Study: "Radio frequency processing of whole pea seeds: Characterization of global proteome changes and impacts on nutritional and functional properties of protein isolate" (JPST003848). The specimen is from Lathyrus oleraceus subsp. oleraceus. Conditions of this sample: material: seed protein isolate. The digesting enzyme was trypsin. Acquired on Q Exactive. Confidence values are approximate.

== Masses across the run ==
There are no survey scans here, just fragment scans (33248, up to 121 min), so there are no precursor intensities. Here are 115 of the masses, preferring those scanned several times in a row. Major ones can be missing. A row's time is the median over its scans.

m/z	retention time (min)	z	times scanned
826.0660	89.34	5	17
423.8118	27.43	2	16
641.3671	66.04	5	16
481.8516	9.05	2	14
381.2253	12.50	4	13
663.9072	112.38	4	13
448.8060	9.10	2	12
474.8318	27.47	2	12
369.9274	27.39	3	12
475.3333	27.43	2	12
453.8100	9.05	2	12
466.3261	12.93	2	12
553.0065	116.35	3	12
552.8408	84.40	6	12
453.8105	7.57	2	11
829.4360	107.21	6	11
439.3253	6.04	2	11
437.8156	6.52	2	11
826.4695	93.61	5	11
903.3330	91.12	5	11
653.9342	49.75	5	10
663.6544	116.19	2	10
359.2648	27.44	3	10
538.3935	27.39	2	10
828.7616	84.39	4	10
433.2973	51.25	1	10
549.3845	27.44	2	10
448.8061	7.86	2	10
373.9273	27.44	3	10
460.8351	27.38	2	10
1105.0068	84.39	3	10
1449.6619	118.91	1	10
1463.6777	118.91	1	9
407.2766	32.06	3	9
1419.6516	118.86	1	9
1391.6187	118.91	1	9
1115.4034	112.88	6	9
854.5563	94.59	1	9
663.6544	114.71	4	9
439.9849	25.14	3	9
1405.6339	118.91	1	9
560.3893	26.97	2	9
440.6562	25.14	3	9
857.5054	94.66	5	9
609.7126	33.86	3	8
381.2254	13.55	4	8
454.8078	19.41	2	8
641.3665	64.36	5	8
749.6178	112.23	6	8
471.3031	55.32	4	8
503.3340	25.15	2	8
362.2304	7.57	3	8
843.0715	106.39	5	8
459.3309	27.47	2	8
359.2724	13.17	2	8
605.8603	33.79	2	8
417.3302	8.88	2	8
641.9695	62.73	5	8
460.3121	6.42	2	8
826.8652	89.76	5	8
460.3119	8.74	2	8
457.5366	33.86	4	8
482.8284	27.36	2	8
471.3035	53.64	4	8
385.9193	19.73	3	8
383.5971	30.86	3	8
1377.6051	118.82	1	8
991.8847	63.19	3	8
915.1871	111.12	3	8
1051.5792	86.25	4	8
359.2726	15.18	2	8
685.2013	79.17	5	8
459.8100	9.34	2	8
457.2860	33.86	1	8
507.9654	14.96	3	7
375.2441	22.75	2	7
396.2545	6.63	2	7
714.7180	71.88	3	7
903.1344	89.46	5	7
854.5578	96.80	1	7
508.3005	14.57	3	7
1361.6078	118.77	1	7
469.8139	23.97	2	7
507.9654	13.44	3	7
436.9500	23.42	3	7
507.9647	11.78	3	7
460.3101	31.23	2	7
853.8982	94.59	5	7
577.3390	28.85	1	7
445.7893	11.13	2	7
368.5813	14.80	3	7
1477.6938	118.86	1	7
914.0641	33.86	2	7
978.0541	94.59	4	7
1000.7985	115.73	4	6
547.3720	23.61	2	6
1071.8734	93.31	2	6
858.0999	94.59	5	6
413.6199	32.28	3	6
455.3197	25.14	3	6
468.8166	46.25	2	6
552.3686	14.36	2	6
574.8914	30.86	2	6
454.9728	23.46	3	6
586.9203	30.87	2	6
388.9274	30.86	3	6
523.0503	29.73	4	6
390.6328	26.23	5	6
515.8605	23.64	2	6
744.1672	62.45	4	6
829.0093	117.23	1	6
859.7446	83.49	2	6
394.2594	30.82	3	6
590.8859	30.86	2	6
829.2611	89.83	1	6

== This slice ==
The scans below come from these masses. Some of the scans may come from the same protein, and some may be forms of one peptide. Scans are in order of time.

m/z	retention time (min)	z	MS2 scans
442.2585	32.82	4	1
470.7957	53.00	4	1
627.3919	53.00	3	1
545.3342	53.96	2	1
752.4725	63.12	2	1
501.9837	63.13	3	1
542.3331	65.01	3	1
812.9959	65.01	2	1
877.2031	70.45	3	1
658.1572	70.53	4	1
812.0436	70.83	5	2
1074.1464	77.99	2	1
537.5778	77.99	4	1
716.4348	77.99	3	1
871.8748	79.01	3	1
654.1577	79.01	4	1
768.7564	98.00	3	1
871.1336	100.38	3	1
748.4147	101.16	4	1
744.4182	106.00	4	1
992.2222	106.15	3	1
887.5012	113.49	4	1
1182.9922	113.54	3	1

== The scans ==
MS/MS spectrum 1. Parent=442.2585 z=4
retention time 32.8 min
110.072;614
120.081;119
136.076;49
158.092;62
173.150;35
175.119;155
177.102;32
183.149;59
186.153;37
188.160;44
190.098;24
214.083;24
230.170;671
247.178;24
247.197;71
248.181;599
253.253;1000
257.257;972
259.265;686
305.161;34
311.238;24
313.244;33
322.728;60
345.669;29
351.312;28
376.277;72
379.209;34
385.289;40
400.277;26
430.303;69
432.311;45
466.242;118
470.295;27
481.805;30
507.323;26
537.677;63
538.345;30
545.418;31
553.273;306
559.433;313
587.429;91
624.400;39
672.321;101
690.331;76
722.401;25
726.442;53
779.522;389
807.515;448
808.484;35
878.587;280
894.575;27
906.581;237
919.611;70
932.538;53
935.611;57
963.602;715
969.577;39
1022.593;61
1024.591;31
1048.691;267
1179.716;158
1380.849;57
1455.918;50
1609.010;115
Best candidate: [TMT6plex]-K[TMT6plex]GYVGIHSSGFR
Posterior probability: 99%
From: RNA helicase (KIW84_077044, A0A9D4VYH1)
Fragment ions: H immonium = 110.072 | F immonium = 120.081 | Y immonium = 136.076 | y1-NH3 = 158.092 | y1 = 175.119 | intact tag = 230.170 | y2-NH3 = 305.161 | b2 2+ = 322.728 | y6 2+ = 345.669 | y3 = 379.209 | y4 = 466.242 | y5 = 553.273 | a1 = 559.433 | b1 = 587.429 | y6-H2O = 672.321 | y6 = 690.331 | a3 = 779.522 | b3 = 807.515 | a4 = 878.587 | b4 = 906.581 | a5 = 935.611 | b5 = 963.602

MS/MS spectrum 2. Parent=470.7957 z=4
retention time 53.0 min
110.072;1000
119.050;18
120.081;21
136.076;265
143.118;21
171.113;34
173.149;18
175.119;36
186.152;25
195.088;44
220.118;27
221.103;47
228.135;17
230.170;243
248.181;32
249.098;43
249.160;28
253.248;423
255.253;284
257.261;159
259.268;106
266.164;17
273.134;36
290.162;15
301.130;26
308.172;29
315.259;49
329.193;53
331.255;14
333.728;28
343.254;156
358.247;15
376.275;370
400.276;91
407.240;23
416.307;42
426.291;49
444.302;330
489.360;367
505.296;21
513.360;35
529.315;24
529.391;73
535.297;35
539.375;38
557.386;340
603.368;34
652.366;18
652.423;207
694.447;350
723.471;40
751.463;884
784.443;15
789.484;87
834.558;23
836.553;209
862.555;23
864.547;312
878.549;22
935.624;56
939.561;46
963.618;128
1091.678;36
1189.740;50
Best candidate: [TMT6plex]-LTLHGLVQHYIK[TMT6plex]
Posterior probability: 99%
From: RNA helicase (KIW84_077044, A0A9D4VYH1)
Fragment ions: H immonium = 110.072 | Y immonium = 136.076 | internal GL-CO = 143.118 | internal GL = 171.113 | internal HG = 195.088 | internal VQ = 228.135 | intact tag = 230.170 | internal HY-CO = 273.134 | internal HY = 301.130 | internal LHG = 308.172 | a1 = 315.259 | b1 = 343.254 | y1 = 376.275 | internal HGLV = 407.240 | a2 = 416.307 | b2-H2O = 426.291 | b2 = 444.302 | y2 = 489.360 | a3 = 529.391 | b3-H2O = 539.375 | b3 = 557.386 | y3 = 652.423 | b4 = 694.447 | a5 = 723.471 | b5 = 751.463 | y4 = 789.484 | a6 = 836.553 | b6 = 864.547 | a7 = 935.624 | b7 = 963.618 | b8 = 1091.678

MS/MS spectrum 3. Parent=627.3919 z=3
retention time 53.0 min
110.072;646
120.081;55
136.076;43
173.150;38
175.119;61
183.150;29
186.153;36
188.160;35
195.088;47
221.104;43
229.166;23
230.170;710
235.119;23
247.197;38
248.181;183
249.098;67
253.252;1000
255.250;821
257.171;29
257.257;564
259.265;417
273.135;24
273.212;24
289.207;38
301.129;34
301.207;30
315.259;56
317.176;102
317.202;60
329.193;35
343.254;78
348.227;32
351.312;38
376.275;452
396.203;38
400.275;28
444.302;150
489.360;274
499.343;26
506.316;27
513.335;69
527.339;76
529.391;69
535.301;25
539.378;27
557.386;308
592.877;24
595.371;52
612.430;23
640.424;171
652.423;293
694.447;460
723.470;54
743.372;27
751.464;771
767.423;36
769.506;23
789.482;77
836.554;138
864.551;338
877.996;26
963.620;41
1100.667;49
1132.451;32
Same neutral mass as scan 2, at another charge and at about the same time. Shared peaks include that scan's b4, b5, b6, b7, y1, y2, y3 and y4.
Best candidate: [TMT6plex]-LTLHGLVQHYIK[TMT6plex]
Posterior probability: 99%
From: RNA helicase (KIW84_077044, A0A9D4VYH1)
Fragment ions: H immonium = 110.072 | Y immonium = 136.076 | internal HG = 195.088 | intact tag = 230.170 | internal HY-CO = 273.135 | internal HY = 301.129 | a1 = 315.259 | b1 = 343.254 | y1 = 376.275 | b2 = 444.302 | y2 = 489.360 | a3 = 529.391 | b3-H2O = 539.378 | b3 = 557.386 | y3 = 652.423 | b4 = 694.447 | a5 = 723.470 | b5 = 751.464 | y4 = 789.482 | a6 = 836.554 | b6 = 864.551 | b7 = 963.620

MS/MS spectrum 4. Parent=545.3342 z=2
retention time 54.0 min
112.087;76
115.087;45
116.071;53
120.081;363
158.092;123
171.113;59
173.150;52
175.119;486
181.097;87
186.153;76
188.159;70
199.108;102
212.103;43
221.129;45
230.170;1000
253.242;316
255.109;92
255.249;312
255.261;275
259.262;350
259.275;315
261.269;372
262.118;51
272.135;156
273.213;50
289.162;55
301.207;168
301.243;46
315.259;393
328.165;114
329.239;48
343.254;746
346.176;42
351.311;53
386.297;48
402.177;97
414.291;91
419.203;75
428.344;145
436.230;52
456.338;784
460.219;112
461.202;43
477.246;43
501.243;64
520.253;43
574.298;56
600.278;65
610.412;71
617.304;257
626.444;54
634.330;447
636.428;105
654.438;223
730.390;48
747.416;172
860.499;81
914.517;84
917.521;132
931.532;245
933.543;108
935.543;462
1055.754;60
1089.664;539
Best candidate: [TMT6plex]-LIPTFNR
Posterior probability: 99%
From: Protein groES (KIW84_073325, A0A9D4VQW3)
Fragment ions: R-NH3 immonium = 112.087 | F immonium = 120.081 | y1-NH3 = 158.092 | internal PT-CO = 171.113 | y1 = 175.119 | internal PT-H2O = 181.097 | internal PT = 199.108 | intact tag = 230.170 | internal FN = 262.118 | y2-NH3 = 272.135 | y2 = 289.162 | a1 = 315.259 | internal PTF-H2O = 328.165 | b1 = 343.254 | internal PTF = 346.176 | y3-NH3 = 419.203 | a2 = 428.344 | y3 = 436.230 | b2 = 456.338 | internal PTFN = 460.219 | y4-NH3 = 520.253 | y5-NH3 = 617.304 | a4 = 626.444 | y5 = 634.330 | b4-H2O = 636.428 | b4 = 654.438 | y6-NH3 = 730.390 | y6 = 747.416 | precursor = 1089.664

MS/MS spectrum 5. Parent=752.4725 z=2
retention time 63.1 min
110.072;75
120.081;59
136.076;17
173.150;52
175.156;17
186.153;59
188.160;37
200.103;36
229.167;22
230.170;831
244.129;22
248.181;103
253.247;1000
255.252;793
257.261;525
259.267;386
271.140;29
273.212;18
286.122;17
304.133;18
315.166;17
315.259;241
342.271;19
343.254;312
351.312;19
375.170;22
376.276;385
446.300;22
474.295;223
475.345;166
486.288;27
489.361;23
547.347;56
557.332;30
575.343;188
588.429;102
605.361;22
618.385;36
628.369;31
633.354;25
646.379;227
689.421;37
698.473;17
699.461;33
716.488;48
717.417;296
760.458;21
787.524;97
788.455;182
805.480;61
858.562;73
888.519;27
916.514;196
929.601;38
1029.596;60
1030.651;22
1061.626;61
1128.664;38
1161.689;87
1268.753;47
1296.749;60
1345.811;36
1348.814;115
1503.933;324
Best candidate: [TMT6plex]-IMTAAAQLVK[TMT6plex]
Posterior probability: 99%
From: Aminoaldehyde dehydrogenase 2, peroxisomal (AMADH2, Q93YB2)
Fragment ions: intact tag = 230.170 | internal TAA = 244.129 | internal AAQ = 271.140 | internal MTA-H2O = 286.122 | internal MTA = 304.133 | internal TAAA = 315.166 | a1 = 315.259 | b1 = 343.254 | internal MTAA = 375.170 | y1 = 376.276 | a2 = 446.300 | b2 = 474.295 | y2 = 475.345 | a3 = 547.347 | b3-H2O = 557.332 | b3 = 575.343 | y3 = 588.429 | a4 = 618.385 | b4-H2O = 628.369 | b4 = 646.379 | a5 = 689.421 | y4-H2O = 698.473 | y4-NH3 = 699.461 | y4 = 716.488 | b5 = 717.417 | a6 = 760.458 | y5 = 787.524 | b6 = 788.455 | y6 = 858.562 | a7 = 888.519 | b7 = 916.514 | y7 = 929.601 | b8 = 1029.596 | y8 = 1030.651 | b9 = 1128.664 | y9 = 1161.689 | precursor = 1503.933

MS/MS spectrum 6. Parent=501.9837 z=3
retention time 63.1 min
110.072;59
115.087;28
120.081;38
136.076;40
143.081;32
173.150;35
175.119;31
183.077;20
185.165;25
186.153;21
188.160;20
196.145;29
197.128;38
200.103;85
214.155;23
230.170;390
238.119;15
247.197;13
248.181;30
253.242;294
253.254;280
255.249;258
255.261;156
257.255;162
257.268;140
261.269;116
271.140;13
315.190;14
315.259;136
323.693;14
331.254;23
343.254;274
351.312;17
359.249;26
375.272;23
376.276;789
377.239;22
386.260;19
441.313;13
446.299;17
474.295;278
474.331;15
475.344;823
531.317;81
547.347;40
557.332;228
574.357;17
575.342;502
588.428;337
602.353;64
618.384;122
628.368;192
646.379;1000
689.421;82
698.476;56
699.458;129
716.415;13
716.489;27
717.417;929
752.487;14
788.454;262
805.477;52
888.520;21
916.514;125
The same neutral mass as scan 5, at another charge and at about the same time. Shared peaks include scan 5's b4, b5, b6, b7, y1, y2, y3 and y4.
Best candidate: [TMT6plex]-IMTAAAQLVK[TMT6plex]
Posterior probability: 99%
From: Aminoaldehyde dehydrogenase 2, peroxisomal (AMADH2, Q93YB2)
Fragment ions: internal AA-CO = 115.087 | internal AA = 143.081 | internal AQ = 200.103 | intact tag = 230.170 | internal AAQ = 271.140 | a1 = 315.259 | b1 = 343.254 | y1-NH3 = 359.249 | y1 = 376.276 | a2 = 446.299 | b2 = 474.295 | y2 = 475.344 | a3 = 547.347 | b3-H2O = 557.332 | b3 = 575.342 | y3 = 588.428 | a4 = 618.384 | b4-H2O = 628.368 | b4 = 646.379 | a5 = 689.421 | y4-H2O = 698.476 | y4-NH3 = 699.458 | y4 = 716.489 | b5 = 717.417 | b6 = 788.454 | a7 = 888.520 | b7 = 916.514

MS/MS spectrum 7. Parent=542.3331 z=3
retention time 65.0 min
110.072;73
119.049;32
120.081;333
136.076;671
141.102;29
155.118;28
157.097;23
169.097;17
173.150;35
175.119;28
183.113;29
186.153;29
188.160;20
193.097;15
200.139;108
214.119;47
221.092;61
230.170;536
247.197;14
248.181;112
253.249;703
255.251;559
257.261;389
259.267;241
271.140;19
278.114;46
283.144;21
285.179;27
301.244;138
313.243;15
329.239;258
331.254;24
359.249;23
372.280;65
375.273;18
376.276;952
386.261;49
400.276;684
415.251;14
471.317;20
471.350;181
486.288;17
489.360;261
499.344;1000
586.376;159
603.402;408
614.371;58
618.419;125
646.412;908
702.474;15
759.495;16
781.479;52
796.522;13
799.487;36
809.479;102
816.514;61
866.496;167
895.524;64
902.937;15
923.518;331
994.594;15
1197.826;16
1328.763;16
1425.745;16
Best candidate: [TMT6plex]-VAVFYGGVNIK[TMT6plex]
Posterior probability: 99%
From: RNA helicase (KIW84_077044, A0A9D4VYH1)
Fragment ions: F immonium = 120.081 | Y immonium = 136.076 | internal GV = 157.097 | internal YG-CO = 193.097 | internal VN = 214.119 | internal YG = 221.092 | intact tag = 230.170 | internal GVN = 271.140 | internal YGG = 278.114 | a1 = 301.244 | b1 = 329.239 | y1-NH3 = 359.249 | a2 = 372.280 | y1 = 376.276 | b2 = 400.276 | a3 = 471.350 | y2 = 489.360 | b3 = 499.344 | y3-NH3 = 586.376 | y3 = 603.402 | a4 = 618.419 | b4 = 646.412 | y4 = 702.474 | y5 = 759.495 | a5 = 781.479 | y6-NH3 = 799.487 | b5 = 809.479 | y6 = 816.514 | b6 = 866.496 | a7 = 895.524 | b7 = 923.518

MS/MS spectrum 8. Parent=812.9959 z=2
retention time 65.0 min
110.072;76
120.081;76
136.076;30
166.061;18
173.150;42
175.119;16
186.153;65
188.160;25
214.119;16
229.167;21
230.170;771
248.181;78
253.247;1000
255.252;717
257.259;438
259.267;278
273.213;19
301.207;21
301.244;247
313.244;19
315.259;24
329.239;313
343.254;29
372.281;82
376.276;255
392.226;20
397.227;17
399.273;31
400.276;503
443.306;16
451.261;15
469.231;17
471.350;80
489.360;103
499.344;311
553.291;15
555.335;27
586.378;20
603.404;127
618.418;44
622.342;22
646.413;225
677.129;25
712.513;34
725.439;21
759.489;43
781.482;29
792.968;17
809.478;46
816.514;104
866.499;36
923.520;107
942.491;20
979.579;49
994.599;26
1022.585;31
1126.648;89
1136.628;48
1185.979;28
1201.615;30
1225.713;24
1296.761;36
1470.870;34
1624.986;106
Same neutral mass as scan 7, in a different charge state and at about the same time. Shared peaks include that scan's b5, b6, b7, y1, y2, y3, y5 and y6.
Best candidate: [TMT6plex]-VAVFYGGVNIK[TMT6plex]
Posterior probability: 99%
From: RNA helicase (KIW84_077044, A0A9D4VYH1)
Fragment ions: F immonium = 120.081 | Y immonium = 136.076 | internal VN = 214.119 | intact tag = 230.170 | a1 = 301.244 | b1 = 329.239 | a2 = 372.281 | y1 = 376.276 | b2 = 400.276 | a3 = 471.350 | y2 = 489.360 | b3 = 499.344 | y3-NH3 = 586.378 | y3 = 603.404 | a4 = 618.418 | b4 = 646.413 | y5 = 759.489 | a5 = 781.482 | b5 = 809.478 | y6 = 816.514 | b6 = 866.499 | b7 = 923.520 | y7 = 979.579 | a8 = 994.599 | b8 = 1022.585 | y8 = 1126.648 | b9 = 1136.628 | y9 = 1225.713 | y10 = 1296.761 | precursor = 1624.986

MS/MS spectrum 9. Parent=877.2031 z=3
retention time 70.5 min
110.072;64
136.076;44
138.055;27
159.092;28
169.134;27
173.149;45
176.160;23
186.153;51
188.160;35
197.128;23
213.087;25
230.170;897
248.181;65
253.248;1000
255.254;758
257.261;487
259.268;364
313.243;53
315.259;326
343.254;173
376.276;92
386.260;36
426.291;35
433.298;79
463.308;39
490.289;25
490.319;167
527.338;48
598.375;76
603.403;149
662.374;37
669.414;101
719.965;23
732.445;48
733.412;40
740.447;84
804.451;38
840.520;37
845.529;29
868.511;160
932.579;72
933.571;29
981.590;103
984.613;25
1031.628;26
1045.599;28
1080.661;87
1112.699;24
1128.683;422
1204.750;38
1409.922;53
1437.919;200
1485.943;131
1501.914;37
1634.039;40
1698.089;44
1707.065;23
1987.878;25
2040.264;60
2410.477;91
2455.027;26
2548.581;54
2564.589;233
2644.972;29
Best candidate: [TMT6plex]-IM[Oxidation]TAAAQLVK[TMT6plex]PVSLELGGK[TMT6plex]
Posterior probability: 99%
From: Aminoaldehyde dehydrogenase 2, peroxisomal (AMADH2, Q93YB2)
Fragment ions: intact tag = 230.170 | a1 = 315.259 | b1 = 343.254 | y1 = 376.276 | b2-CH4SO = 426.291 | y2 = 433.298 | b2 = 490.289 | y3 = 490.319 | b3-CH4SO = 527.338 | b4-CH4SO = 598.375 | y4 = 603.403 | b4 = 662.374 | b5-CH4SO = 669.414 | y5 = 732.445 | b5 = 733.412 | b6-CH4SO = 740.447 | b6 = 804.451 | b12-H2O 2+ = 840.520 | y6 = 845.529 | b7-CH4SO = 868.511 | b8-CH4SO = 981.590 | y15 2+ = 984.613 | y8 = 1031.628 | b8 = 1045.599 | b9-CH4SO = 1080.661 | y9 = 1128.683 | b10-CH4SO = 1437.919 | y10 = 1485.943 | b10 = 1501.914 | b12-CH4SO = 1634.039 | y12 = 1698.089

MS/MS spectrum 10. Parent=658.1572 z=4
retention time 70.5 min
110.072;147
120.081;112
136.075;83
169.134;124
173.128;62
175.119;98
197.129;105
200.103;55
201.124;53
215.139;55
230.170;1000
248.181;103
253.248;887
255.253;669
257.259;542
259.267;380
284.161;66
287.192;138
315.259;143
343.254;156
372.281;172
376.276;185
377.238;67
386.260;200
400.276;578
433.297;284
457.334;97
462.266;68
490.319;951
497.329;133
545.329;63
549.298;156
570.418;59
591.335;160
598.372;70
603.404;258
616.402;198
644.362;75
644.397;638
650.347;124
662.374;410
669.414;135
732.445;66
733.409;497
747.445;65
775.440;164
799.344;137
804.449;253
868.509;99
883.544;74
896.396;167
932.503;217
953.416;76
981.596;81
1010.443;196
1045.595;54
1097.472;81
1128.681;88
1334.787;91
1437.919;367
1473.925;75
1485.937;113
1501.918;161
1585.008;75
Same neutral mass as scan 9, at another charge and at about the same time. Shared peaks include that scan's b10, y1, y2, y3, y4, y5, y9 and y10.
Best candidate: [TMT6plex]-IM[Oxidation]TAAAQLVK[TMT6plex]PVSLELGGK[TMT6plex]
Posterior probability: 99%
From: Aminoaldehyde dehydrogenase 2, peroxisomal (AMADH2, Q93YB2)
Fragment ions: intact tag = 230.170 | internal PVS = 284.161 | a1 = 315.259 | b1 = 343.254 | y1 = 376.276 | y2 = 433.297 | y3 = 490.319 | internal LVK[TMT6plex] = 570.418 | b3 = 591.335 | b4-CH4SO = 598.372 | y4 = 603.404 | b4-H2O = 644.362 | b4 = 662.374 | b5-CH4SO = 669.414 | y5 = 732.445 | b5 = 733.409 | b6 = 804.449 | b7-CH4SO = 868.509 | b7 = 932.503 | b8-CH4SO = 981.596 | b8 = 1045.595 | y9 = 1128.681 | b10-CH4SO = 1437.919 | a10 = 1473.925 | y10 = 1485.937 | b10 = 1501.918 | y11 = 1585.008

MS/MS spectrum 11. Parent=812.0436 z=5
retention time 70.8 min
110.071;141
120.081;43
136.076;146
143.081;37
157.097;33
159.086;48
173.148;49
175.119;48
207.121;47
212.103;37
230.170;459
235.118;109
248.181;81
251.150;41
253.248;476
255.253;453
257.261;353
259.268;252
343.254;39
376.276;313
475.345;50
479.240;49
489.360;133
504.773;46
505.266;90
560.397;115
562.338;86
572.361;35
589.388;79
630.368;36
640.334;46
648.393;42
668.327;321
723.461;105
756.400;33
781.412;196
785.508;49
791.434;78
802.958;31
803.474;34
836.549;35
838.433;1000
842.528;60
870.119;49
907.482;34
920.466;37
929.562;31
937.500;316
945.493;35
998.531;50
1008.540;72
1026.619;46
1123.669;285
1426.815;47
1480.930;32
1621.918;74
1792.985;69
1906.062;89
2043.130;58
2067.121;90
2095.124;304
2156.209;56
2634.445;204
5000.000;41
Best candidate: [+229.1629]-MGSYLGVAAASANPPHFIHLC[+45.9877]YK[+229.1629]PPSGPVNVK[+229.1629]
Posterior probability: 90%
From: Cytosol aminopeptidase domain-containing protein (KIW84_040262, A0A9D4X719)
Fragment ions: H immonium = 110.071 | F immonium = 120.081 | Y immonium = 136.076 | internal AA = 143.081 | internal GV = 157.097 | internal NP = 212.103 | intact tag = 230.170 | internal PH = 235.118 | internal IH = 251.150 | y1 = 376.276 | y2 = 475.345 | internal PPHF = 479.240 | b3 = 505.266 | y9 2+ = 562.338 | y3-NH3 = 572.361 | y3 = 589.388 | a4 = 640.334 | b4 = 668.327 | b5 = 781.412 | y5 = 785.508 | b6 = 838.433 | y6 = 842.528 | y7 = 929.562 | b7 = 937.500 | b8 = 1008.540 | y8 = 1026.619 | y9 = 1123.669 | y10 = 1480.930 | y12 = 1792.985 | y13 = 1906.062 | y14 = 2043.130 | y15 = 2156.209 | y19 = 2634.445

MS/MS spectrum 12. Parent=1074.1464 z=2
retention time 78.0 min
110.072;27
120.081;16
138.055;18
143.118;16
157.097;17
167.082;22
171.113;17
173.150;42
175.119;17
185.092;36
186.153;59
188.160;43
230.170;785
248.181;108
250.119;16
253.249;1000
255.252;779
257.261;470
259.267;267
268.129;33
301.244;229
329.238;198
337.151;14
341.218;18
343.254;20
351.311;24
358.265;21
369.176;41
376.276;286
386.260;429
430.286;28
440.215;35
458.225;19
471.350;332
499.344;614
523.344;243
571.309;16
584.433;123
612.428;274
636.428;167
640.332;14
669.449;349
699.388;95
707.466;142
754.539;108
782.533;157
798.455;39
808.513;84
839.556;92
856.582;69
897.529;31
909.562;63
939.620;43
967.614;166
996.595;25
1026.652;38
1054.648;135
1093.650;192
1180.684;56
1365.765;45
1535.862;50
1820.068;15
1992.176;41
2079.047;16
Best candidate: [TMT6plex]-VGLIGLGQSPSTTALFK[TMT6plex]
Posterior probability: 99%
From: Cytosol aminopeptidase domain-containing protein (KIW84_040262, A0A9D4X719)
Fragment ions: F immonium = 120.081 | internal GL-CO = 143.118 | internal SP-CO = 157.097 | internal SP-H2O = 167.082 | internal GL = 171.113 | internal SP = 185.092 | intact tag = 230.170 | a1 = 301.244 | b1 = 329.238 | internal GLIG = 341.218 | a2 = 358.265 | y1 = 376.276 | b2 = 386.260 | internal PSTTA = 458.225 | a3 = 471.350 | b3 = 499.344 | y2 = 523.344 | internal PSTTAL = 571.309 | a4 = 584.433 | b4 = 612.428 | y3 = 636.428 | b5 = 669.449 | y4 = 707.466 | a6 = 754.539 | b6 = 782.533 | y5 = 808.513 | b7 = 839.556 | y6 = 909.562 | a8 = 939.620 | b8 = 967.614 | y7 = 996.595 | a9 = 1026.652 | b9 = 1054.648 | y8 = 1093.650 | y9 = 1180.684 | y11 = 1365.765 | y13 = 1535.862

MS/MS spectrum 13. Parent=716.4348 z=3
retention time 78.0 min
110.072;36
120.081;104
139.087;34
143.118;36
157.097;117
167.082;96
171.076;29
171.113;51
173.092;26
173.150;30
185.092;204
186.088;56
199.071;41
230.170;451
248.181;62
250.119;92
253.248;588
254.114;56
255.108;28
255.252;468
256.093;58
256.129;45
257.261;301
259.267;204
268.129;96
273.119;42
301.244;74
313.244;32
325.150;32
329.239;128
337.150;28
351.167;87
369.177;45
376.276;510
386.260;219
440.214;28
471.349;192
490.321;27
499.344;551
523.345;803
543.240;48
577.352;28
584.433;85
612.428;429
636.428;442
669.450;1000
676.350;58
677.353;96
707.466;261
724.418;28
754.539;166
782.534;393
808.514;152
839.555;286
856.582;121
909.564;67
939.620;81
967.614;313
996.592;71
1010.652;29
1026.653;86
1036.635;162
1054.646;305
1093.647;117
The same neutral mass as scan 12, in a different charge state and at about the same time. Recurring here: scan 12's y1, y2, y3, y4, y5, y6, y7 and y8.
Best candidate: [TMT6plex]-VGLIGLGQSPSTTALFK[TMT6plex]
Posterior probability: 99%
From: Cytosol aminopeptidase domain-containing protein (KIW84_040262, A0A9D4X719)
Fragment ions: F immonium = 120.081 | internal GL-CO = 143.118 | internal SP-CO = 157.097 | internal SP-H2O = 167.082 | internal GL = 171.113 | internal TA = 173.092 | internal SP = 185.092 | internal GQ = 186.088 | intact tag = 230.170 | internal GQS-H2O = 255.108 | internal GQS = 273.119 | a1 = 301.244 | b1 = 329.239 | y1 = 376.276 | b2 = 386.260 | a3 = 471.349 | b3 = 499.344 | y2 = 523.345 | a4 = 584.433 | b4 = 612.428 | y3 = 636.428 | b5 = 669.450 | y4 = 707.466 | a6 = 754.539 | b6 = 782.534 | y5 = 808.514 | b7 = 839.555 | y6 = 909.564 | a8 = 939.620 | b8 = 967.614 | y7 = 996.592 | a9 = 1026.653 | b9-H2O = 1036.635 | b9 = 1054.646 | y8 = 1093.647

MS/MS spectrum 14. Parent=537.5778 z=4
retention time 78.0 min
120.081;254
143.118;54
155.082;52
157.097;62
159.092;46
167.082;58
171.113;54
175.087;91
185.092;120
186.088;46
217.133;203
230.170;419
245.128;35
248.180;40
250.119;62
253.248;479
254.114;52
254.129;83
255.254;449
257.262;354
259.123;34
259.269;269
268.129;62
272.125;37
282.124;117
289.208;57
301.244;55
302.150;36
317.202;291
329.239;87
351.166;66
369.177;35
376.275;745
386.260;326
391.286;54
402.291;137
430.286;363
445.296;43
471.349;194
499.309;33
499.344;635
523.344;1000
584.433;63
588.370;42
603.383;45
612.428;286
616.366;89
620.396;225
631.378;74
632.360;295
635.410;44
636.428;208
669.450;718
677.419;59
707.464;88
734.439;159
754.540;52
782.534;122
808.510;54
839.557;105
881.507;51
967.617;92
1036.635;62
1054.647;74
The same neutral mass as scan 13, at another charge and at about the same time. The peaks in common include scan 13's b7, b8, b9, y1, y2, y3, y4 and y5.
Best candidate: [TMT6plex]-VGLIGLGQSPSTTALFK[TMT6plex]
Posterior probability: 99%
From: Cytosol aminopeptidase domain-containing protein (KIW84_040262, A0A9D4X719)
Fragment ions: F immonium = 120.081 | internal GL-CO = 143.118 | internal SP-CO = 157.097 | internal SP-H2O = 167.082 | internal GL = 171.113 | internal SP = 185.092 | internal GQ = 186.088 | intact tag = 230.170 | internal SPS-H2O = 254.114 | internal SPS = 272.125 | a1 = 301.244 | b1 = 329.239 | y1 = 376.275 | b2 = 386.260 | a3 = 471.349 | b3 = 499.344 | y2 = 523.344 | a4 = 584.433 | b4 = 612.428 | y3 = 636.428 | b5 = 669.450 | y4 = 707.464 | a6 = 754.540 | b6 = 782.534 | y5 = 808.510 | b7 = 839.557 | b8 = 967.617 | b9-H2O = 1036.635 | b9 = 1054.647

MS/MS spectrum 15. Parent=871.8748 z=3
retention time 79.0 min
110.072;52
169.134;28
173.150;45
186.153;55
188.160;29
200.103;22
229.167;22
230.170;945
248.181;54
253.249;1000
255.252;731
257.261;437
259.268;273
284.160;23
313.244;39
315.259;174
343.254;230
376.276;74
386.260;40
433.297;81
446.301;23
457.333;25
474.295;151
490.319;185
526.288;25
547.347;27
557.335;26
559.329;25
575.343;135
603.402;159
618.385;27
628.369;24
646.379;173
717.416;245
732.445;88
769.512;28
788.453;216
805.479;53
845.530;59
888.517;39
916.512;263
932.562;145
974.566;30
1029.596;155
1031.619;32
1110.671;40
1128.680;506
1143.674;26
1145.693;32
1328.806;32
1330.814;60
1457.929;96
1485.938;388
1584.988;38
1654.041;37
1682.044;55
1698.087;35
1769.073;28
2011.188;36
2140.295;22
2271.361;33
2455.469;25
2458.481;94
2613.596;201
Against scan 9, the neutral mass is about 15.98 Da lighter. The peaks in common include scan 9's b1, y1, y2, y3, y4, y5, y6 and y12. Shifted by that mass: that scan's b2 to 474.295, b4 to 646.379, b5 to 717.416, b6 to 788.453, b8 to 1029.596.
Best candidate: [TMT6plex]-IMTAAAQLVK[TMT6plex]PVSLELGGK[TMT6plex]
Posterior probability: 99%
From: Aminoaldehyde dehydrogenase 2, peroxisomal (AMADH2, Q93YB2)
Fragment ions: internal AQ = 200.103 | intact tag = 230.170 | internal PVS = 284.160 | a1 = 315.259 | b1 = 343.254 | y1 = 376.276 | y2 = 433.297 | a2 = 446.301 | internal VK[TMT6plex] = 457.333 | b2 = 474.295 | y3 = 490.319 | internal PVSLE = 526.288 | a3 = 547.347 | b3-H2O = 557.335 | b3 = 575.343 | y4 = 603.402 | a4 = 618.385 | b4-H2O = 628.369 | b4 = 646.379 | b5 = 717.416 | y5 = 732.445 | b6 = 788.453 | y6 = 845.530 | a7 = 888.517 | b7 = 916.512 | y7 = 932.562 | b8 = 1029.596 | a12 = 1654.041 | b12 = 1682.044 | y12 = 1698.087 | b13 = 1769.073 | b15 = 2011.188 | y17 = 2140.295 | y18 = 2271.361 | precursor = 2613.596

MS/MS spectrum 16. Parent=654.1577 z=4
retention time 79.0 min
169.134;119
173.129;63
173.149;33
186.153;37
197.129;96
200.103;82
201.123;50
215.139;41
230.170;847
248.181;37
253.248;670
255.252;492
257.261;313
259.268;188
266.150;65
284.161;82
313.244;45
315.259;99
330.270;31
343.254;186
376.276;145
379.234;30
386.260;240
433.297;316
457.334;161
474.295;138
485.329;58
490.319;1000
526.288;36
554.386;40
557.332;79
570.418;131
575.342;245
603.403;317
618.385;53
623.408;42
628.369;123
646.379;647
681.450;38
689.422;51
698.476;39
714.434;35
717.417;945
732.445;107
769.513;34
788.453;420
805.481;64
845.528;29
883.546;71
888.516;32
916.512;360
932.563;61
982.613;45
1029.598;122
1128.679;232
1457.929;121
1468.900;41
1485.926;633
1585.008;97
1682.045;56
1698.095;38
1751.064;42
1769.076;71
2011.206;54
Same neutral mass as scan 15, at another charge and at about the same time. Recurring here: that scan's y1, y2, y3, y4, y5, y6, y7 and y12.
Best candidate: [TMT6plex]-IMTAAAQLVK[TMT6plex]PVSLELGGK[TMT6plex]
Posterior probability: 99%
From: Aminoaldehyde dehydrogenase 2, peroxisomal (AMADH2, Q93YB2)
Fragment ions: internal PV-CO = 169.134 | internal SL-CO = 173.129 | internal PV = 197.129 | internal AQ = 200.103 | internal SL = 201.123 | intact tag = 230.170 | internal PVS-H2O = 266.150 | internal PVS = 284.161 | a1 = 315.259 | b1 = 343.254 | y1 = 376.276 | y2 = 433.297 | internal VK[TMT6plex] = 457.334 | b2 = 474.295 | y3 = 490.319 | internal PVSLE = 526.288 | internal VK[TMT6plex]P = 554.386 | b3-H2O = 557.332 | internal LVK[TMT6plex] = 570.418 | b3 = 575.342 | y4 = 603.403 | a4 = 618.385 | b4-H2O = 628.369 | b4 = 646.379 | a5 = 689.422 | internal QLVK[TMT6plex] = 698.476 | y5-H2O = 714.434 | b5 = 717.417 | y5 = 732.445 | b6 = 788.453 | y6 = 845.528 | a7 = 888.516 | b7 = 916.512 | y7 = 932.563 | b8 = 1029.598 | a10 = 1457.929 | b10-NH3 = 1468.900 | b10 = 1485.926 | y11 = 1585.008 | b12 = 1682.045 | y12 = 1698.095 | b13-H2O = 1751.064 | b13 = 1769.076 | b15 = 2011.206

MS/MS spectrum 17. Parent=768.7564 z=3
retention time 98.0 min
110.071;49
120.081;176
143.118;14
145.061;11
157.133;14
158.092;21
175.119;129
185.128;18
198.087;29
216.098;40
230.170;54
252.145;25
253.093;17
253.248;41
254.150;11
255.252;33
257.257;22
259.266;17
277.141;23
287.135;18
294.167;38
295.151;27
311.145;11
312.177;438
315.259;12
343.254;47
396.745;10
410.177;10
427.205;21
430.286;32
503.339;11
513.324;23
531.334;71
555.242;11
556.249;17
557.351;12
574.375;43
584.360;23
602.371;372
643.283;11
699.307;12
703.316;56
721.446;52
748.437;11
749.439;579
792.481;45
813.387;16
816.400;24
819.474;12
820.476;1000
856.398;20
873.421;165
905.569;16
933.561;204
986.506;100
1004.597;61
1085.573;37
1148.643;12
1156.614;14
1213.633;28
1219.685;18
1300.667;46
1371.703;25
Best candidate: [TMT6plex]-LSTAFAIASGAVLGLFEDHR
Posterior probability: 99%
From: Cytosol aminopeptidase domain-containing protein (KIW84_040262, A0A9D4X719)
Fragment ions: H immonium = 110.071 | F immonium = 120.081 | internal SG = 145.061 | internal AI-CO = 157.133 | y1-NH3 = 158.092 | y1 = 175.119 | internal AI = 185.128 | internal ASG-H2O = 198.087 | internal ASG = 216.098 | intact tag = 230.170 | internal DH = 253.093 | internal ASGA = 287.135 | y2-H2O = 294.167 | y2-NH3 = 295.151 | y2 = 312.177 | a1 = 315.259 | b1 = 343.254 | y3-NH3 = 410.177 | y3 = 427.205 | b2 = 430.286 | a3 = 503.339 | b3-H2O = 513.324 | b3 = 531.334 | y4 = 556.249 | a4 = 574.375 | b4-H2O = 584.360 | b4 = 602.371 | y5 = 703.316 | a5 = 721.446 | b5 = 749.439 | a6 = 792.481 | y6 = 816.400 | b6 = 820.476 | y7-NH3 = 856.398 | y7 = 873.421 | a7 = 905.569 | b7 = 933.561 | y8 = 986.506 | b8 = 1004.597 | y9 = 1085.573 | b10 = 1148.643 | y10 = 1156.614 | y11 = 1213.633 | b11 = 1219.685 | y12 = 1300.667 | y13 = 1371.703

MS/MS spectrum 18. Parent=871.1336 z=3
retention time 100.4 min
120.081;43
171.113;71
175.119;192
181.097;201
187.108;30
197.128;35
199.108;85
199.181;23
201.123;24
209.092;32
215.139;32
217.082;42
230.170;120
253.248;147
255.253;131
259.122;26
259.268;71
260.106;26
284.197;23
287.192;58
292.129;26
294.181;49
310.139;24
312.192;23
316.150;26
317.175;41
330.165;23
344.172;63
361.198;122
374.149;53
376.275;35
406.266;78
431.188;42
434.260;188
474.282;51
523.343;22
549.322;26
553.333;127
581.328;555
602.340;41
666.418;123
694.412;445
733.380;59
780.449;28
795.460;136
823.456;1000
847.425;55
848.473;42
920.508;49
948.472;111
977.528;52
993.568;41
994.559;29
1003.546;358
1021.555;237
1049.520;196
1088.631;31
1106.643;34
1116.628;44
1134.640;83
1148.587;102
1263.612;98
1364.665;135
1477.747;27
Best candidate: [TMT6plex]-GFFIEPTIITDVTTNMQIWR
Posterior probability: 99%
From: Aminoaldehyde dehydrogenase 2, peroxisomal (AMADH2, Q93YB2)
Fragment ions: F immonium = 120.081 | internal PT-CO = 171.113 | y1 = 175.119 | internal PT-H2O = 181.097 | internal TI-H2O = 197.128 | internal PT = 199.108 | internal VT = 201.123 | internal TI = 215.139 | internal TD = 217.082 | intact tag = 230.170 | internal MQ = 260.106 | b1 = 287.192 | internal PTI-H2O = 294.181 | internal PTI = 312.192 | internal TDV = 316.150 | internal ITD = 330.165 | y2-NH3 = 344.172 | y2 = 361.198 | internal NMQ = 374.149 | a2 = 406.266 | b2 = 434.260 | y3 = 474.282 | a3 = 553.333 | b3 = 581.328 | y4 = 602.340 | a4 = 666.418 | b4 = 694.412 | y5 = 733.380 | a5 = 795.460 | b5 = 823.456 | y6 = 847.425 | b6 = 920.508 | y7 = 948.472 | b7-H2O = 1003.546 | b7 = 1021.555 | y8 = 1049.520 | a8 = 1106.643 | b8-H2O = 1116.628 | b8 = 1134.640 | y9 = 1148.587 | y10 = 1263.612 | y11 = 1364.665 | y12 = 1477.747

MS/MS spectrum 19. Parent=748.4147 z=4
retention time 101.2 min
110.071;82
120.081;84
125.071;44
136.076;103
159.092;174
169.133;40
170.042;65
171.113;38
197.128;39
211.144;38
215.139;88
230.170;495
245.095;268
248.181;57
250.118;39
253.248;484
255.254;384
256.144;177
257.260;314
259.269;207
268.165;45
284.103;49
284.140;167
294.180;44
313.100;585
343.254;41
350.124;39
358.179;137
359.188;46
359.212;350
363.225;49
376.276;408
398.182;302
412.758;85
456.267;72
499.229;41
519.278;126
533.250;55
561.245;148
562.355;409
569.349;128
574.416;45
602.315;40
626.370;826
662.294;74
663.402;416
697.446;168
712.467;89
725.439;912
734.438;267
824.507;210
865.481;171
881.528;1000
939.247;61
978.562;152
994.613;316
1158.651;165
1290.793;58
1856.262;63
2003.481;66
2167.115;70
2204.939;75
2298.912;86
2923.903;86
Best candidate: [TMT6plex]-EPIGVVGLITPWNYPM[Oxidation]LMATWK[TMT6plex]
Posterior probability: 99%
From: Aminoaldehyde dehydrogenase 2, peroxisomal (AMADH2, Q93YB2)
Fragment ions: Y immonium = 136.076 | W immonium = 159.092 | internal IG = 171.113 | internal IT-H2O = 197.128 | internal PI = 211.144 | internal IT = 215.139 | intact tag = 230.170 | internal PM[Oxidation] = 245.095 | internal PW-CO = 256.144 | internal PIG = 268.165 | internal PW = 284.140 | internal PM[Oxidation]L = 358.179 | b1 = 359.212 | y1 = 376.276 | internal PWN = 398.182 | b2 = 456.267 | internal TPWN = 499.229 | internal PWNY = 561.245 | y2 = 562.355 | b3 = 569.349 | b4 = 626.370 | y3 = 663.402 | a5 = 697.446 | b5 = 725.439 | y4 = 734.438 | b6 = 824.507 | y5 = 865.481 | b7 = 881.528 | y6 = 978.562 | b8 = 994.613 | y8-CH4SO = 1158.651 | y16 = 2167.115

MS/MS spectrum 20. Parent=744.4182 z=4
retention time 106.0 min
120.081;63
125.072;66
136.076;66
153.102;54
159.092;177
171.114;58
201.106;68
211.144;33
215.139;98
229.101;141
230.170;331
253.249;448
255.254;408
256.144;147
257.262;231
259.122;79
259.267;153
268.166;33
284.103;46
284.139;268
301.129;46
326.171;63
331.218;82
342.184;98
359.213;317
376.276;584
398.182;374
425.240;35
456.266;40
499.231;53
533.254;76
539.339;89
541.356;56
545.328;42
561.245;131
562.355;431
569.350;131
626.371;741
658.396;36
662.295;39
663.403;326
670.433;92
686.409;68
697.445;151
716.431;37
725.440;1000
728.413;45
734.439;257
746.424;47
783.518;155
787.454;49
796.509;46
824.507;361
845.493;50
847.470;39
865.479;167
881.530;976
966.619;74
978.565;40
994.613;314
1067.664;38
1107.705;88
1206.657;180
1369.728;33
Relative to scan 19, the neutral mass is about 15.99 Da lighter. Shared peaks include that scan's b7, b8, y1, y2, y3, y4, y5 and y6.
Best candidate: [TMT6plex]-EPIGVVGLITPWNYPMLMATWK[TMT6plex]
Posterior probability: 99%
From: Aminoaldehyde dehydrogenase 2, peroxisomal (AMADH2, Q93YB2)
Fragment ions: Y immonium = 136.076 | W immonium = 159.092 | internal IG = 171.114 | internal PM-CO = 201.106 | internal PI = 211.144 | internal IT = 215.139 | internal PM = 229.101 | intact tag = 230.170 | internal PW-CO = 256.144 | internal PIG = 268.166 | internal PW = 284.139 | internal WN = 301.129 | a1 = 331.218 | internal PML = 342.184 | b1 = 359.213 | y1 = 376.276 | internal PWN = 398.182 | b2 = 456.266 | internal TPWN = 499.231 | a3 = 541.356 | y2-NH3 = 545.328 | internal PWNY = 561.245 | y2 = 562.355 | b3 = 569.350 | b4 = 626.371 | y3 = 663.403 | a5 = 697.445 | y4-H2O = 716.431 | b5 = 725.440 | y4 = 734.439 | a6 = 796.509 | b6 = 824.507 | y5-H2O = 847.470 | y5 = 865.479 | b7 = 881.530 | a8 = 966.619 | y6 = 978.565 | b8 = 994.613 | b9 = 1107.705 | y8 = 1206.657 | y9 = 1369.728

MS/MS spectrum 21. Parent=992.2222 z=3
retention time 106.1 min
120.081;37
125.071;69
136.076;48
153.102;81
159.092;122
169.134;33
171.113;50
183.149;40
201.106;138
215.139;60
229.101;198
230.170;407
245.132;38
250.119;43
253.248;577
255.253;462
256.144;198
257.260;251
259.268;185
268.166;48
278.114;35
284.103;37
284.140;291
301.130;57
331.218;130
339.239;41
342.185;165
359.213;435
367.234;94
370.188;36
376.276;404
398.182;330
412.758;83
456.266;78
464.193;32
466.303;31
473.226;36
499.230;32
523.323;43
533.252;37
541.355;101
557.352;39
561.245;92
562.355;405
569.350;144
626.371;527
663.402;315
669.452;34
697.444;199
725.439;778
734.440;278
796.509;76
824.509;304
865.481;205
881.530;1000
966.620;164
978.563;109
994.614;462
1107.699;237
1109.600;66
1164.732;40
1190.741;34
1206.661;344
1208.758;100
Same neutral mass as scan 20, in a different charge state and at about the same time. Shared peaks include scan 20's b9, y1, y2, y3, y4, y5, y6 and y8.
Best candidate: [TMT6plex]-EPIGVVGLITPWNYPMLMATWK[TMT6plex]
Posterior probability: 99%
From: Aminoaldehyde dehydrogenase 2, peroxisomal (AMADH2, Q93YB2)
Fragment ions: Y immonium = 136.076 | W immonium = 159.092 | internal IG = 171.113 | internal PM-CO = 201.106 | internal IT = 215.139 | internal PM = 229.101 | intact tag = 230.170 | internal ML = 245.132 | internal NY-CO = 250.119 | internal PW-CO = 256.144 | internal PIG = 268.166 | internal NY = 278.114 | internal PW = 284.140 | internal WN = 301.130 | a1 = 331.218 | internal PML = 342.185 | b1 = 359.213 | internal PIGV = 367.234 | y1 = 376.276 | internal PWN = 398.182 | b2 = 456.266 | internal WNY = 464.193 | internal PIGVV = 466.303 | internal PMLM = 473.226 | internal TPWN = 499.230 | internal PIGVVG = 523.323 | a3 = 541.355 | internal PWNY = 561.245 | y2 = 562.355 | b3 = 569.350 | b4 = 626.371 | y3 = 663.402 | a5 = 697.444 | b5 = 725.439 | y4 = 734.440 | a6 = 796.509 | b6 = 824.509 | y5 = 865.481 | b7 = 881.530 | a8 = 966.620 | y6 = 978.563 | b8 = 994.614 | b9 = 1107.699 | y7 = 1109.600 | b10-H2O = 1190.741 | y8 = 1206.661

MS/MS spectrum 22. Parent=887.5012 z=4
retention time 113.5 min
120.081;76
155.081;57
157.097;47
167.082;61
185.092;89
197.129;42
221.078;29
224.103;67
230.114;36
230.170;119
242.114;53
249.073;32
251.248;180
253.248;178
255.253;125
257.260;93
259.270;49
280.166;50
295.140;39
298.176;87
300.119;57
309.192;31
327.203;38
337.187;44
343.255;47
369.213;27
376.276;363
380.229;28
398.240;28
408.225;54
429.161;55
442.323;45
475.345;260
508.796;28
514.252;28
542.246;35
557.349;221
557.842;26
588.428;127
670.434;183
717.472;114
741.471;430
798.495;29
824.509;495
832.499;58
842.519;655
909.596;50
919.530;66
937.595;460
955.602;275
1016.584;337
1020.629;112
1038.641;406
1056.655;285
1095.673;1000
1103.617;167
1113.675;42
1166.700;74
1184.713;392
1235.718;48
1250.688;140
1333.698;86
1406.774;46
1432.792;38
Best candidate: [+229.1629]-IVDLATLTGAC[+45.9877]VVALGPSIAGVFSPSDELVK[+229.1629]
Posterior probability: 90%
From: Cytosol aminopeptidase domain-containing protein (KIW84_040262, A0A9D4X719)
Fragment ions: F immonium = 120.081 | internal GP = 155.081 | internal GV = 157.097 | internal PS-H2O = 167.082 | internal PS = 185.092 | internal C[+45.9877]V-CO = 221.078 | internal GPS-H2O = 224.103 | internal TGA = 230.114 | intact tag = 230.170 | internal GPS = 242.114 | internal C[+45.9877]V = 249.073 | internal PSI-H2O = 280.166 | internal PSI = 298.176 | internal PSD = 300.119 | b1 = 343.255 | internal PSIA = 369.213 | y1 = 376.276 | internal PSDE = 429.161 | b2 = 442.323 | y2 = 475.345 | y7 2+ = 508.796 | internal PSDEL = 542.246 | b3 = 557.349 | y3 = 588.428 | b4 = 670.434 | y4 = 717.472 | b5 = 741.471 | b6-H2O = 824.509 | y5 = 832.499 | b6 = 842.519 | y6 = 919.530 | b7-H2O = 937.595 | b7 = 955.602 | y7 = 1016.584 | b8-H2O = 1038.641 | b8 = 1056.655 | y8 = 1103.617 | b9 = 1113.675 | b10-H2O = 1166.700 | b10 = 1184.713 | y9 = 1250.688 | b11 = 1333.698 | y11 = 1406.774

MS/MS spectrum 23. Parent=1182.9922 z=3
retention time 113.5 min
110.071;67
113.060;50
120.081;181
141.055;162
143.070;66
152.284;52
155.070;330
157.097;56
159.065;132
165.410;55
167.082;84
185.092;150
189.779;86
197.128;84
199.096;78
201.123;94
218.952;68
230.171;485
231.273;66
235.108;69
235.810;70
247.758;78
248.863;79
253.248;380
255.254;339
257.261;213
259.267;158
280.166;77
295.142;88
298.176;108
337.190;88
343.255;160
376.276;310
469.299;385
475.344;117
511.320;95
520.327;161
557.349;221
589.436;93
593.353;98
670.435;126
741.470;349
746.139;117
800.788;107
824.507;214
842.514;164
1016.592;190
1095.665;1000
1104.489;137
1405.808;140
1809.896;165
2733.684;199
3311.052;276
The same neutral mass as scan 22, at another charge and at about the same time. Recurring here: scan 22's b1, b3, b4, b5, b6, y1, y2 and y7.
Best candidate: [+229.1629]-IVDLATLTGAC[+45.9877]VVALGPSIAGVFSPSDELVK[+229.1629]
Posterior probability: 90%
From: Cytosol aminopeptidase domain-containing protein (KIW84_040262, A0A9D4X719)
Fragment ions: F immonium = 120.081 | intact tag = 230.171 | internal PSI-H2O = 280.166 | internal PSI = 298.176 | b1 = 343.255 | y1 = 376.276 | y2 = 475.344 | b3 = 557.349 | b4 = 670.435 | b5 = 741.470 | b6-H2O = 824.507 | b6 = 842.514 | y7 = 1016.592 | b9-H2O = 1095.665

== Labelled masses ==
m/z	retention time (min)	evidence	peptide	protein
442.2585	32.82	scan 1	[TMT6plex]-K[TMT6plex]GYVGIHSSGFR	RNA helicase (A0A9D4VYH1)
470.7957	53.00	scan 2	[TMT6plex]-LTLHGLVQHYIK[TMT6plex]	RNA helicase (A0A9D4VYH1)
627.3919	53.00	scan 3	[TMT6plex]-LTLHGLVQHYIK[TMT6plex]	RNA helicase (A0A9D4VYH1)
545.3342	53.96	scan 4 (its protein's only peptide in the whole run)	[TMT6plex]-LIPTFNR	Protein groES (A0A9D4VQW3) (rests on one peptide)
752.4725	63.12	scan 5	[TMT6plex]-IMTAAAQLVK[TMT6plex]	AMADH2
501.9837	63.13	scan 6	[TMT6plex]-IMTAAAQLVK[TMT6plex]	AMADH2
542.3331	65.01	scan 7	[TMT6plex]-VAVFYGGVNIK[TMT6plex]	RNA helicase (A0A9D4VYH1)
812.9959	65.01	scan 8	[TMT6plex]-VAVFYGGVNIK[TMT6plex]	RNA helicase (A0A9D4VYH1)
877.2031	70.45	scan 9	[TMT6plex]-IM[Oxidation]TAAAQLVK[TMT6plex]PVSLELGGK[TMT6plex]	AMADH2
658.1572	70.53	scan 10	[TMT6plex]-IM[Oxidation]TAAAQLVK[TMT6plex]PVSLELGGK[TMT6plex]	AMADH2
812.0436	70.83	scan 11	[+229.1629]-MGSYLGVAAASANPPHFIHLC[+45.9877]YK[+229.1629]PPSGPVNVK[+229.1629]	Cytosol aminopeptidase domain-containing protein (A0A9D4X719)
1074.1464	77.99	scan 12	[TMT6plex]-VGLIGLGQSPSTTALFK[TMT6plex]	Cytosol aminopeptidase domain-containing protein (A0A9D4X719)
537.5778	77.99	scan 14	[TMT6plex]-VGLIGLGQSPSTTALFK[TMT6plex]	Cytosol aminopeptidase domain-containing protein (A0A9D4X719)
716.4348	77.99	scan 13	[TMT6plex]-VGLIGLGQSPSTTALFK[TMT6plex]	Cytosol aminopeptidase domain-containing protein (A0A9D4X719)
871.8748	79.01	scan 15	[TMT6plex]-IMTAAAQLVK[TMT6plex]PVSLELGGK[TMT6plex]	AMADH2
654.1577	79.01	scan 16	[TMT6plex]-IMTAAAQLVK[TMT6plex]PVSLELGGK[TMT6plex]	AMADH2
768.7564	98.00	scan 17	[TMT6plex]-LSTAFAIASGAVLGLFEDHR	Cytosol aminopeptidase domain-containing protein (A0A9D4X719)
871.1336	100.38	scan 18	[TMT6plex]-GFFIEPTIITDVTTNMQIWR	AMADH2
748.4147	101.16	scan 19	[TMT6plex]-EPIGVVGLITPWNYPM[Oxidation]LMATWK[TMT6plex]	AMADH2
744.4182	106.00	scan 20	[TMT6plex]-EPIGVVGLITPWNYPMLMATWK[TMT6plex]	AMADH2
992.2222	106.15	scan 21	[TMT6plex]-EPIGVVGLITPWNYPMLMATWK[TMT6plex]	AMADH2
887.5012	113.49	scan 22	[+229.1629]-IVDLATLTGAC[+45.9877]VVALGPSIAGVFSPSDELVK[+229.1629]	Cytosol aminopeptidase domain-containing protein (A0A9D4X719)
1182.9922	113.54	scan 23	[+229.1629]-IVDLATLTGAC[+45.9877]VVALGPSIAGVFSPSDELVK[+229.1629]	Cytosol aminopeptidase domain-containing protein (A0A9D4X719)

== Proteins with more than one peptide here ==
- Scans 1, 2, 3, 7 and 8: 3 peptides of RNA helicase (KIW84_077044, A0A9D4VYH1). These scans cover residues 128-139, 236-246 and 348-359 of its 518 residues.
- Scans 5, 6, 9, 10, 15, 16, 18, 19, 20 and 21: 4 peptides of Aminoaldehyde dehydrogenase 2, peroxisomal (AMADH2, Q93YB2). These scans cover residues 150-171, 246-264 and 372-391 of its 503 residues.
- Scans 11, 12, 13, 14, 17, 22 and 23: 4 peptides of Cytosol aminopeptidase domain-containing protein (KIW84_040262, A0A9D4X719). These scans cover residues 150-166, 200-219, 306-337 and 450-480 of its 574 residues.